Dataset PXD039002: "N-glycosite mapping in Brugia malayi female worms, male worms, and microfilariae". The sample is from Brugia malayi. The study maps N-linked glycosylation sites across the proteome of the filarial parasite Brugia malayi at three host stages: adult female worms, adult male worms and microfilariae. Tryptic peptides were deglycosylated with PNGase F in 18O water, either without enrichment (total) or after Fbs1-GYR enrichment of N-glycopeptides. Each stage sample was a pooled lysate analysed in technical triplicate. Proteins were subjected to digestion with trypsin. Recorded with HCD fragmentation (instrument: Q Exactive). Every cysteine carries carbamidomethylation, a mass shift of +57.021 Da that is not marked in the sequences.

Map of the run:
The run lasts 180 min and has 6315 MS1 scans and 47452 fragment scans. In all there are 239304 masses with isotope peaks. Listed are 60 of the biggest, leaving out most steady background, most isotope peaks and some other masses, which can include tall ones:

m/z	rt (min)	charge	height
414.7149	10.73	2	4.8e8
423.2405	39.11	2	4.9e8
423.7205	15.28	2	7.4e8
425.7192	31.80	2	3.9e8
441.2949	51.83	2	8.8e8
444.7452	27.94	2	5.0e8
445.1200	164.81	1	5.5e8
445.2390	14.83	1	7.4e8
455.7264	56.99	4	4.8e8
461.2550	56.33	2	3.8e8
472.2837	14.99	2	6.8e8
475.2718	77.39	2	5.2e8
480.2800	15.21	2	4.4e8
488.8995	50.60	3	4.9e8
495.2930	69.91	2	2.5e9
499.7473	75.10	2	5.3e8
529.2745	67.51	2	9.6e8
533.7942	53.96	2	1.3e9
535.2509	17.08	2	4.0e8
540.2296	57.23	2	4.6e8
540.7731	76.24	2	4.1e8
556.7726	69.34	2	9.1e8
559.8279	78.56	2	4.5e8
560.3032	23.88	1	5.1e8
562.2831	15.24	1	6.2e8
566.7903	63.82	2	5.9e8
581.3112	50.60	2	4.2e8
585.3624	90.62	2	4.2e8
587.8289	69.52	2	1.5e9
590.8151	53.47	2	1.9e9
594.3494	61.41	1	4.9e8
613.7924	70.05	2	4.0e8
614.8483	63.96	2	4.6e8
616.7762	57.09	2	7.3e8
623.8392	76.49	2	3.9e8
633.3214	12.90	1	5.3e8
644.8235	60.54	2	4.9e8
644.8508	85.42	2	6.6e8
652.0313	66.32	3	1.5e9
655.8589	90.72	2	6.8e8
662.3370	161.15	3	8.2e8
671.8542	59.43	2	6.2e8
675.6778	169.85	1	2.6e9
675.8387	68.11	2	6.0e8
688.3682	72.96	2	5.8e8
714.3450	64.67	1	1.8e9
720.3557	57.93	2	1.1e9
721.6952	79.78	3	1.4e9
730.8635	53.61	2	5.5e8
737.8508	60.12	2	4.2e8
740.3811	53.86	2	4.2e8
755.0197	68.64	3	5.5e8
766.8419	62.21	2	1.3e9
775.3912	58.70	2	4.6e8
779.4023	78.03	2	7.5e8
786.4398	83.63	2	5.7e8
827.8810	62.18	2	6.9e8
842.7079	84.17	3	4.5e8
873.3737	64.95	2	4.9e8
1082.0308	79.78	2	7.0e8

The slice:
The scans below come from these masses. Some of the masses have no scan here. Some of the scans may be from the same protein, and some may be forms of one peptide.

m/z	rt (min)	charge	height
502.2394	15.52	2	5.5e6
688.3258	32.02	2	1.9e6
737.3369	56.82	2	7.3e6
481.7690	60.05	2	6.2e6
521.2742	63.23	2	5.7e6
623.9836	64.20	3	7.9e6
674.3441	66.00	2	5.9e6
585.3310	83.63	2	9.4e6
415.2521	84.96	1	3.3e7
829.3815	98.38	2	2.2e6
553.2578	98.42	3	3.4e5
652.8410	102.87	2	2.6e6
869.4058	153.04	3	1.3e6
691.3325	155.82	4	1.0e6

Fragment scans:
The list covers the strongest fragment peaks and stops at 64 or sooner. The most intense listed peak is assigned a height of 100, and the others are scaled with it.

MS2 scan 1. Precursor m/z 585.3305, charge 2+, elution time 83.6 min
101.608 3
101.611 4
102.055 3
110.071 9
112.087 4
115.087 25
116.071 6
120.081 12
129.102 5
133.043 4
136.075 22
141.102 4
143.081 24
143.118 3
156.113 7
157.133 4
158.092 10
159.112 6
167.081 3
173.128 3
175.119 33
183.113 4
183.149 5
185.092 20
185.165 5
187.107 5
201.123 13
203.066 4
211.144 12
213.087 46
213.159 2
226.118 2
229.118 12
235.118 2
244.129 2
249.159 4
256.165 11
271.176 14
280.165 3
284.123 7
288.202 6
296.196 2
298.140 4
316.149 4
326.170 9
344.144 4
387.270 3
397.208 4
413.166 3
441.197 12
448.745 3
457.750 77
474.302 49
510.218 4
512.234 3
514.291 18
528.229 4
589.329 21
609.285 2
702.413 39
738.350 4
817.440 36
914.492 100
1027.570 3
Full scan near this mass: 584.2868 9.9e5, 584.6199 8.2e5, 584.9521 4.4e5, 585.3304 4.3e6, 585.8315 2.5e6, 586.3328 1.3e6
Assignment: AALPDLDSVIR 0.99
Source protein: BMA-DNJ-7, isoform a (Bma-dnj-7, A0A0I9N506)
Ion assignments:
112.09 → immonium R-NH3
115.09 → a2
143.08 → b2
158.09 → y1-NH3
159.11 → SV-CO internal
175.12 → y1
183.15 → LP-CO internal
185.09 → PD-CO internal
185.17 → VI-CO internal
187.11 → SV internal
201.12 → DL-CO internal
203.07 → DS internal
211.14 → LP internal
213.09 → PD internal
213.16 → VI internal
229.12 → DL internal
256.17 → b3
271.18 → y2-NH3
288.20 → y2
298.14 → LDS-H2O internal
316.15 → LDS internal
326.17 → LPD internal
344.14 → DLD internal
387.27 → y3
397.21 → ALPD internal
441.20 → PDLD internal
448.75 → y8-H2O(2+)
457.75 → y8(2+)
474.30 → y4
514.29 → y9(2+)
528.23 → PDLDS internal
589.33 → y5
702.41 → y6
817.44 → y7
914.49 → y8
1027.57 → y9

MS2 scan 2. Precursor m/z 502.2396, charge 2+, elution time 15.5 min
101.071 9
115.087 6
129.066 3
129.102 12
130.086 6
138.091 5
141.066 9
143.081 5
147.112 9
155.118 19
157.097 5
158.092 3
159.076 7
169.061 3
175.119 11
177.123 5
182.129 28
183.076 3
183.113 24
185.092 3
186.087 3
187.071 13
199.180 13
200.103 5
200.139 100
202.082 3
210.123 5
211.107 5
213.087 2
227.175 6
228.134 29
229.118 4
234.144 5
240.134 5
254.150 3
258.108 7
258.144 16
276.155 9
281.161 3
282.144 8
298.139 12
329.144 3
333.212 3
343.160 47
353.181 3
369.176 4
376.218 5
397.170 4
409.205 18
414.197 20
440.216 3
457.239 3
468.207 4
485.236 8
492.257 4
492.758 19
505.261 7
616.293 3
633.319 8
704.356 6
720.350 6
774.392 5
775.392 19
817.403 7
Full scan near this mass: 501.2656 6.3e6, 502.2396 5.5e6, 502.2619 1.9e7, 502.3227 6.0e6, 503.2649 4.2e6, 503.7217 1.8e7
Assignment: ADPSNADVSK 0.90
Source protein: BMA-DNJ-7, isoform a (Bma-dnj-7, A0A0I9N506)
Ion assignments:
129.10 → y1-H2O
130.09 → y1-NH3
147.11 → y1
159.08 → a2
169.06 → b2-H2O
187.07 → b2
234.14 → y2
333.21 → y3
409.21 → y8(2+)
616.29 → y6-NH3
633.32 → y6
720.35 → y7
817.40 → y8

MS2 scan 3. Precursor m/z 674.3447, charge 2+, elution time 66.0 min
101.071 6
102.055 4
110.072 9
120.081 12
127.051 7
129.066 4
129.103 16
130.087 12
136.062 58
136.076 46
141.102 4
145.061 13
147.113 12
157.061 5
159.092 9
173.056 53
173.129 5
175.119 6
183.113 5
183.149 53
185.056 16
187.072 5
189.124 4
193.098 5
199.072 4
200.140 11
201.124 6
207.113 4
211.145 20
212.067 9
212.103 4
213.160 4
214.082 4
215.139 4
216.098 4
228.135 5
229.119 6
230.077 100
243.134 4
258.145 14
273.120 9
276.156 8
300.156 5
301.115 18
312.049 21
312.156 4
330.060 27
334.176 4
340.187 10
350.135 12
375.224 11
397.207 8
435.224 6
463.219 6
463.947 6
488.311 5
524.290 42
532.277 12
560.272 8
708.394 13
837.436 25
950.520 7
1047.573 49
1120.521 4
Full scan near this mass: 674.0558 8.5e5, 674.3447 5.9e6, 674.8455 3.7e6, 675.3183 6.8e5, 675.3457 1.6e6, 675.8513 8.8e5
Assignment: DGGAPIEGYIVEK 0.99
Source protein: non-specific serine/threonine protein kinase (bma-unc-22, A0A0K0JSP5)
Ion assignments:
101.07 → GA-CO internal
102.06 → immonium E
129.07 → GA internal
129.10 → y1-H2O
130.09 → y1-NH3
136.08 → immonium Y
145.06 → a2
147.11 → y1
173.06 → b2
183.15 → PI-CO internal
187.07 → EG internal
201.12 → VE-CO internal
211.15 → PI internal
212.07 → b3-H2O
213.16 → IV internal
215.14 → IE-CO internal
229.12 → VE internal
230.08 → b3
243.13 → IE internal
258.15 → y2-H2O
273.12 → a4
276.16 → y2
300.16 → IEG internal
301.12 → b4
334.18 → GYI internal
340.19 → PIE internal
350.14 → EGY internal
375.22 → y3
397.21 → PIEG internal
463.22 → IEGY internal
488.31 → y4
524.29 → y9(2+)
560.27 → PIEGY internal
708.39 → y6
837.44 → y7
950.52 → y8
1047.57 → y9

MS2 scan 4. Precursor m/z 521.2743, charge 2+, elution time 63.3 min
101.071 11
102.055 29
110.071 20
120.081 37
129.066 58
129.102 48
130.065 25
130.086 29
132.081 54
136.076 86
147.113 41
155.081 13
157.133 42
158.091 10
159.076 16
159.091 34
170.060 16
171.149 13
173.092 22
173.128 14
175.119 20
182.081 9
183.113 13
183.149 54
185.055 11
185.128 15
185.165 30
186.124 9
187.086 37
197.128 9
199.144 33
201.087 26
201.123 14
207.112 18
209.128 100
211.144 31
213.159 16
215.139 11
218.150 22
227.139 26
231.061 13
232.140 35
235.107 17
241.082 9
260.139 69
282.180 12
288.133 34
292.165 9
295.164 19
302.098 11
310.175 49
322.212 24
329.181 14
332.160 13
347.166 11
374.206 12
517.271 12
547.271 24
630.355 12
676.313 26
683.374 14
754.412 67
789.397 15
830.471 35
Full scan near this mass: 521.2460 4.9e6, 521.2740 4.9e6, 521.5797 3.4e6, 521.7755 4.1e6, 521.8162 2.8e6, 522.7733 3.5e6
Assignment: TWAYPIYK 0.95
Source protein: Uncharacterized protein (Bm7614, A0A4E9F2F3)
Ion assignments:
129.10 → y1-H2O
130.09 → y1-NH3
136.08 → immonium Y
147.11 → y1
159.09 → immonium W
260.14 → a2
288.13 → b2
292.17 → y2-H2O
310.18 → y2
332.16 → AYP internal
374.21 → YPI internal
683.37 → y5
754.41 → y6

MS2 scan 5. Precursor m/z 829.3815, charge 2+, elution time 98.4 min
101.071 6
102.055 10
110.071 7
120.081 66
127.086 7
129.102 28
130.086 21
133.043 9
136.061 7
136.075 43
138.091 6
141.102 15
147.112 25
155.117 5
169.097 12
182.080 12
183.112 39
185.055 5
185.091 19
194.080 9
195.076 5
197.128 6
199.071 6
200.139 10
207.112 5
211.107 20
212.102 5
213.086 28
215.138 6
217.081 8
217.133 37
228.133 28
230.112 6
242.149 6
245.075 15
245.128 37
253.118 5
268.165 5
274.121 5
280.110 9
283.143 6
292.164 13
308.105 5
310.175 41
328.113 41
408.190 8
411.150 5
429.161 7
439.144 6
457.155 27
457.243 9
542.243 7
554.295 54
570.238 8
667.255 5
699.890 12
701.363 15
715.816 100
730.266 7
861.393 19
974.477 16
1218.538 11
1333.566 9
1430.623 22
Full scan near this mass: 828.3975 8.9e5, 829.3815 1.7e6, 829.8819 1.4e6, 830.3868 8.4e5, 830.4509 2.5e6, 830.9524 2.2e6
Assignment: LNPDDELCFPFYK 0.99
Source protein: BMA-DNJ-7, isoform a (Bma-dnj-7, A0A0I9N506)
Ion assignments:
102.06 → immonium E
120.08 → immonium F
129.10 → y1-H2O
130.09 → y1-NH3
133.04 → immonium C(cam)
136.08 → immonium Y
147.11 → y1
185.09 → PD-CO internal
200.14 → a2
211.11 → b2-NH3
212.10 → NP internal
213.09 → PD internal
217.08 → DE-CO internal
217.13 → FP-CO internal
228.13 → b2
245.08 → DE internal
245.13 → FP internal
274.12 → LC internal
280.11 → CF-CO internal
292.16 → y2-H2O
308.11 → CF internal
310.18 → y2
328.11 → PDD internal
408.19 → PFY internal
457.16 → PDDE internal
457.24 → y3
554.30 → y4
570.24 → PDDEL internal
667.26 → b6-NH3
701.36 → y5
715.82 → y11(2+)
730.27 → PDDELC internal
861.39 → y6
974.48 → y7
1218.54 → y9
1333.57 → y10
1430.62 → y11

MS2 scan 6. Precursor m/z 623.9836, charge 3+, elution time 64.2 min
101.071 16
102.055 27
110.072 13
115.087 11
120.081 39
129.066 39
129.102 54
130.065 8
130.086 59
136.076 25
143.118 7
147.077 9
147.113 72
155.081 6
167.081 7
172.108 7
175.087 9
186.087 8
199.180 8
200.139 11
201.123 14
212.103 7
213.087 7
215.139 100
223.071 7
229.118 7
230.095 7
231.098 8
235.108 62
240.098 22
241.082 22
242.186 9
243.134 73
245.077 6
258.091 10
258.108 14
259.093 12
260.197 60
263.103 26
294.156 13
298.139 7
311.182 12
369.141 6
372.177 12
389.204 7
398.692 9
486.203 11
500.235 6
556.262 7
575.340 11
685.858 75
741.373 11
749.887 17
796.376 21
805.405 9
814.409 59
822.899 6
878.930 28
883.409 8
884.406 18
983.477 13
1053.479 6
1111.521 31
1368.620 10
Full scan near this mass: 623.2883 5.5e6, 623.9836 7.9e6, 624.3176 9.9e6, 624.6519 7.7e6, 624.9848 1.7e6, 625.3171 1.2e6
Assignment: IEEQPGRPCLDLSDIK 0.90
Source protein: non-specific serine/threonine protein kinase (bma-unc-22, A0A0K0JSP5)
Ion assignments:
101.07 → immonium Q
102.06 → immonium E
129.10 → y1-H2O
130.09 → y1-NH3
147.11 → y1
155.08 → PG internal
201.12 → LS internal
215.14 → a2
229.12 → LD internal
230.10 → PC-CO internal
231.10 → EE-CO internal
240.10 → EQ-H2O internal
241.08 → EE-H2O internal
242.19 → y2-H2O
243.13 → b2
258.09 → PC internal
258.11 → EQ internal
259.09 → EE internal
260.20 → y2
311.18 → PGR internal
372.18 → b3
486.20 → PCLD internal
500.24 → b4
575.34 → y5
685.86 → y12(2+)
741.37 → y13-NH3(2+)
749.89 → y13(2+)
805.41 → y14-H2O(2+)
814.41 → y14(2+)
878.93 → y15(2+)

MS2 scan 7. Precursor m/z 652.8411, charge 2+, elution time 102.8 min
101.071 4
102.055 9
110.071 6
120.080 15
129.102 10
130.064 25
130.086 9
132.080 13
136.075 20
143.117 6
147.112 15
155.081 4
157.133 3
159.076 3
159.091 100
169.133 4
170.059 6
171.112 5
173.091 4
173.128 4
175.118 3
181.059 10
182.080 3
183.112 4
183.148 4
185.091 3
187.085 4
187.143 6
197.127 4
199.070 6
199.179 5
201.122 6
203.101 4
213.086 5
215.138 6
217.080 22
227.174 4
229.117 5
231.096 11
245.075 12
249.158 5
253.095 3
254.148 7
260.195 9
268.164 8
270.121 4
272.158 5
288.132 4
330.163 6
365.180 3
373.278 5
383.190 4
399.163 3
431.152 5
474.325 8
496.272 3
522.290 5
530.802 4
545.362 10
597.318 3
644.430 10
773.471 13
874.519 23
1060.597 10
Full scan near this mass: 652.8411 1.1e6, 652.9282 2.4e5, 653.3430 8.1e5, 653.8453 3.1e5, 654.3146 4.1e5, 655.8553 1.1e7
Assignment: DEWTEVATLIK 0.99
Source protein: non-specific serine/threonine protein kinase (bma-unc-22, A0A0K0JSP5)
Ion assignments:
102.06 → immonium E
129.10 → y1-H2O
130.09 → y1-NH3
143.12 → VA-CO internal
147.11 → y1
155.08 → AT-H2O internal
159.09 → immonium W
171.11 → VA internal
173.09 → AT internal
187.14 → TL-CO internal
197.13 → TL-H2O internal
199.18 → LI-CO internal
201.12 → EV-CO internal
203.10 → TE-CO internal
213.09 → TE-H2O internal
215.14 → TL internal
217.08 → a2
227.17 → LI internal
229.12 → EV internal
231.10 → TE internal
245.08 → b2
254.15 → VAT-H2O internal
260.20 → y2
270.12 → WT-H2O internal
272.16 → VAT internal
288.13 → WT internal
330.16 → TEV internal
373.28 → y3
431.15 → b3
474.33 → y4
522.29 → y9-NH3(2+)
530.80 → y9(2+)
545.36 → y5
644.43 → y6
773.47 → y7
874.52 → y8
1060.60 → y9

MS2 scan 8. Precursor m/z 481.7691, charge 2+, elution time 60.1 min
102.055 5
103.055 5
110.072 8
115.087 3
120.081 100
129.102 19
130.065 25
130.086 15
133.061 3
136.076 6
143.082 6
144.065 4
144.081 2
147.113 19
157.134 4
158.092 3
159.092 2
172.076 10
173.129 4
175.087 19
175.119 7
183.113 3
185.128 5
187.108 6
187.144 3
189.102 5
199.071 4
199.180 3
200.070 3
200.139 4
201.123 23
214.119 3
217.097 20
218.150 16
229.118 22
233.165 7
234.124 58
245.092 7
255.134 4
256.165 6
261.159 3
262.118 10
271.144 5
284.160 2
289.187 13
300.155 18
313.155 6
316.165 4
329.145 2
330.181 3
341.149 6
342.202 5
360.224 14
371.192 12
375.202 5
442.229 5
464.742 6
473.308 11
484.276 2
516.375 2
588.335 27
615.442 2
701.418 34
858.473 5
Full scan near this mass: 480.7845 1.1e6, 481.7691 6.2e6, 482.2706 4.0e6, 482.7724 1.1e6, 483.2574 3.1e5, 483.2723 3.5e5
Assignment: NFIDIAAAK 0.99
Source protein: BMA-DNJ-7, isoform a (Bma-dnj-7, A0A0I9N506)
Ion assignments:
115.09 → AA-CO internal
120.08 → immonium F
129.10 → y1-H2O
130.09 → y1-NH3
143.08 → AA internal
147.11 → y1
157.13 → IA-CO internal
185.13 → IA internal
200.14 → y2-H2O
201.12 → y2-NH3
214.12 → AAA internal
218.15 → y2
229.12 → ID internal
233.17 → FI-CO internal
234.12 → a2
245.09 → b2-NH3
256.17 → IAA internal
261.16 → FI internal
262.12 → b2
289.19 → y3
300.16 → DIA internal
342.20 → IDI internal
360.22 → y4
371.19 → DIAA internal
375.20 → b3
473.31 → y5
588.34 → y6
701.42 → y7

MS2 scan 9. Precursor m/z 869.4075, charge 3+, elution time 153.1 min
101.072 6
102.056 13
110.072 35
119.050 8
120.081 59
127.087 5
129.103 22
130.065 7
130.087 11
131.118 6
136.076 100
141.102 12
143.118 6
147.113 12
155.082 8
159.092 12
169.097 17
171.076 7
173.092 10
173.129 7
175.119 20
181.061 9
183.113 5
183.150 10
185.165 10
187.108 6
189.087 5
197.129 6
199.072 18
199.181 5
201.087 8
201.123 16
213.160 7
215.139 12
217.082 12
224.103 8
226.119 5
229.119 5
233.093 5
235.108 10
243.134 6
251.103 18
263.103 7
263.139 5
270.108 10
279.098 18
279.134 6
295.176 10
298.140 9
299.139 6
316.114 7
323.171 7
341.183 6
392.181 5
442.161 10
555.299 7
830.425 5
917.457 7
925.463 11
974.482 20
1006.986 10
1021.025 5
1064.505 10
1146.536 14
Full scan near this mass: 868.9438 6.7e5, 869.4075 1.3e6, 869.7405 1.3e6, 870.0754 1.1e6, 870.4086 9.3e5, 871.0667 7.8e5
Assignment: ESVYDYYDILEEIGSGAFGSVHR 0.90
Source protein: non-specific serine/threonine protein kinase (bma-unc-22, A0A0K0JSP5)
Ion assignments:
102.06 → a1
110.07 → immonium H
120.08 → immonium F
136.08 → immonium Y
169.10 → SV-H2O internal
175.12 → y1
187.11 → SV internal
189.09 → a2
199.07 → b2-H2O
201.12 → DI-CO internal
215.14 → LE-CO internal
217.08 → b2
229.12 → DI internal
243.13 → LE internal
251.10 → YD-CO internal
263.14 → VY internal
279.10 → YD internal
298.14 → b3-H2O
392.18 → YDI internal
442.16 → YDY internal
555.30 → y5
830.43 → y8
917.46 → y9
925.46 → y17(2+)
974.48 → y10
1006.99 → y18(2+)
1064.51 → y19(2+)

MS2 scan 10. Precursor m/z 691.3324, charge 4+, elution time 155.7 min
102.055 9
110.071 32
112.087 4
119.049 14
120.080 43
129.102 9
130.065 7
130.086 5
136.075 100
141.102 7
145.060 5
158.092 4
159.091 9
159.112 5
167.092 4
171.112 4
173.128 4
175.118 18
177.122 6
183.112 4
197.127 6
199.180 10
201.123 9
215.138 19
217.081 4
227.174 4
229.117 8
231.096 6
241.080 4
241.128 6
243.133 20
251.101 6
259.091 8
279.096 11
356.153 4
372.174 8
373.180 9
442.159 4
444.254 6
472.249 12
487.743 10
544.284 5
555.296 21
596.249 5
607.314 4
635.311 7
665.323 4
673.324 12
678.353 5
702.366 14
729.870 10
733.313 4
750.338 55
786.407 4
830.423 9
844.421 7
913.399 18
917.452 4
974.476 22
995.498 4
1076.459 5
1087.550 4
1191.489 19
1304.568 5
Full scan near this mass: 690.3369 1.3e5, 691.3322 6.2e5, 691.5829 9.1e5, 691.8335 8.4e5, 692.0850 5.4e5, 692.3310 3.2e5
Against scan 9, this peptide measures about 156.10 Da heavier. Shared peaks include scan 9's y1, y5, y8, y9 and y10. Moved by the same mass: that scan's b2 to 373.18 (b3 here).
Assignment: RESVYDYYDILEEIGSGAFGSVHR 0.99
Source protein: non-specific serine/threonine protein kinase (bma-unc-22, A0A0K0JSP5)
Ion assignments:
102.06 → immonium E
110.07 → immonium H
112.09 → immonium R-NH3
120.08 → immonium F
136.08 → immonium Y
145.06 → GS internal
158.09 → y1-NH3
171.11 → IG internal
175.12 → y1
199.18 → IL-CO internal
201.12 → DI-CO internal
215.14 → LE-CO internal
217.08 → ES internal
227.17 → IL internal
229.12 → DI internal
231.10 → EE-CO internal
241.08 → EE-H2O internal
241.13 → y4-NH3(2+)
243.13 → LE internal
251.10 → YD-CO internal
259.09 → EE internal
279.10 → YD internal
356.15 → b3-NH3
372.17 → LEE internal
373.18 → b3
442.16 → YDY internal
444.25 → a4
472.25 → b4
487.74 → y10(2+)
544.28 → y11(2+)
555.30 → y5
596.25 → b9(2+)
607.31 → a5
635.31 → b5
673.32 → y13(2+)
702.37 → y6
729.87 → y14(2+)
733.31 → b6-NH3
750.34 → b6
786.41 → y15(2+)
830.42 → y8
913.40 → b7
917.45 → y9
974.48 → y10
1076.46 → b8
1087.55 → y11
1191.49 → b9
1304.57 → b10

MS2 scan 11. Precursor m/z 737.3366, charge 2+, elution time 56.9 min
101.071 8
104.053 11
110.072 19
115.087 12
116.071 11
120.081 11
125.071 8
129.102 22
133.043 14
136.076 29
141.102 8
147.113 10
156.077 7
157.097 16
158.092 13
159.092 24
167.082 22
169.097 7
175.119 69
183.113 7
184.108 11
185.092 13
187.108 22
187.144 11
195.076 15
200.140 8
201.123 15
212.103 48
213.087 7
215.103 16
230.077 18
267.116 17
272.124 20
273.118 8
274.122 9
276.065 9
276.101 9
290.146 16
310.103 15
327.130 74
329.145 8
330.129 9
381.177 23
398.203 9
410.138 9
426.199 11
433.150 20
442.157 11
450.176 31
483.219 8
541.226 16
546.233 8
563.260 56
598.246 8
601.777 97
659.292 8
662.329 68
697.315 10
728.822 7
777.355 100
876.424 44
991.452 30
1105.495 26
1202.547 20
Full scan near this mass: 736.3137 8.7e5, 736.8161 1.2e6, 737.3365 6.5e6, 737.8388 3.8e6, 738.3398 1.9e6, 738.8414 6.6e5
Assignment: VGDPNDVDVLCDR 0.99
Source protein: BMA-DNJ-7, isoform a (Bma-dnj-7, A0A0I9N506)
Ion assignments:
129.10 → a2
133.04 → immonium C(cam)
157.10 → b2
158.09 → y1-NH3
175.12 → y1
184.11 → PN-CO internal
185.09 → DP-CO internal
187.11 → DV-CO internal
212.10 → PN internal
213.09 → DP internal
215.10 → DV internal
230.08 → ND internal
272.12 → b3
273.12 → y2-NH3
274.12 → LC internal
276.07 → CD internal
290.15 → y2
327.13 → DPN internal
329.15 → NDV internal
330.13 → DVD internal
426.20 → PNDV internal
433.15 → y3-NH3
442.16 → DPND internal
450.18 → y3
483.22 → b5
541.23 → PNDVD internal
546.23 → y4-NH3
563.26 → y4
598.25 → b6
601.78 → y10(2+)
659.29 → y11(2+)
662.33 → y5
697.32 → b7
728.82 → prec-NH3(2+)
777.36 → y6
876.42 → y7
991.45 → y8
1105.50 → y9
1202.55 → y10

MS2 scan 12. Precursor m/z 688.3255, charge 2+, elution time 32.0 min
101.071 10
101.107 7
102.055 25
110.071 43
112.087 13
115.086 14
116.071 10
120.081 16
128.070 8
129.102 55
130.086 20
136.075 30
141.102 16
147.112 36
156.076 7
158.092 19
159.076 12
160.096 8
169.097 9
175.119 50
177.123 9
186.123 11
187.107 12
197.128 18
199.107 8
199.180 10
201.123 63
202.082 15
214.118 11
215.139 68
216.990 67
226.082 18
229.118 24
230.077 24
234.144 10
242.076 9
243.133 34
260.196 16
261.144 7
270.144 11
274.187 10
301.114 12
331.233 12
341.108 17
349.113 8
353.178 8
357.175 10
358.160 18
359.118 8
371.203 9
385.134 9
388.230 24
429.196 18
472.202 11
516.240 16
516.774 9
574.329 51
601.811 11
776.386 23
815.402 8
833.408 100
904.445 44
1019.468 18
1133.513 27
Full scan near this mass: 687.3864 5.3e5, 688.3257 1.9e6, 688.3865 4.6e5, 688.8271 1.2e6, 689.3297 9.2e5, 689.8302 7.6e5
Assignment: LENDAGSDSVNVR 0.99
Source protein: non-specific serine/threonine protein kinase (bma-unc-22, A0A0K0JSP5)
Ion assignments:
102.06 → immonium E
112.09 → immonium R-NH3
158.09 → y1-NH3
175.12 → y1
215.14 → a2
243.13 → b2
274.19 → y2
301.11 → NDA internal
341.11 → END-H2O internal
357.18 → b3
359.12 → END internal
371.20 → y3-NH3
388.23 → y3
472.20 → b4
574.33 → y5
776.39 → y7
815.40 → y8-H2O
833.41 → y8
904.45 → y9
1019.47 → y10
1133.51 → y11

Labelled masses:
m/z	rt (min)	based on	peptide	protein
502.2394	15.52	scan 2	ADPSNADVSK	Bma-dnj-7
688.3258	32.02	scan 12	LENDAGSDSVNVR	bma-unc-22
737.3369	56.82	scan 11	VGDPNDVDVLCDR	Bma-dnj-7
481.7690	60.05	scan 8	NFIDIAAAK	Bma-dnj-7
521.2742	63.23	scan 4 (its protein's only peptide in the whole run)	TWAYPIYK	Uncharacterized protein (A0A4E9F2F3) (rests on one peptide)
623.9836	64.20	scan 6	IEEQPGRPCLDLSDIK	bma-unc-22
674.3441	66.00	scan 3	DGGAPIEGYIVEK	bma-unc-22
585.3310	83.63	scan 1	AALPDLDSVIR	Bma-dnj-7
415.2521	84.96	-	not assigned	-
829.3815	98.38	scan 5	LNPDDELCFPFYK	Bma-dnj-7
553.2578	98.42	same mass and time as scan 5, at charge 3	LNPDDELCFPFYK	Bma-dnj-7
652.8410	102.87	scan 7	DEWTEVATLIK	bma-unc-22
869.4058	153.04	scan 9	ESVYDYYDILEEIGSGAFGSVHR	bma-unc-22
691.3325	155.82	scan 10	RESVYDYYDILEEIGSGAFGSVHR	bma-unc-22

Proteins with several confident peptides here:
- Scans 1, 2, 5, 8 and 11: 5 peptides of BMA-DNJ-7, isoform a (Bma-dnj-7, A0A0I9N506). These scans cover residues 97-107, 142-151, 256-268, 340-352 and 444-452 of its 515 residues.
- Scans 3, 6, 7, 9, 10 and 12: 6 peptides of non-specific serine/threonine protein kinase (bma-unc-22, A0A0K0JSP5). These scans cover residues 4368-4380, 4436-4451, 4815-4827, 5371-5381 and 5859-5882 of its 6796 residues.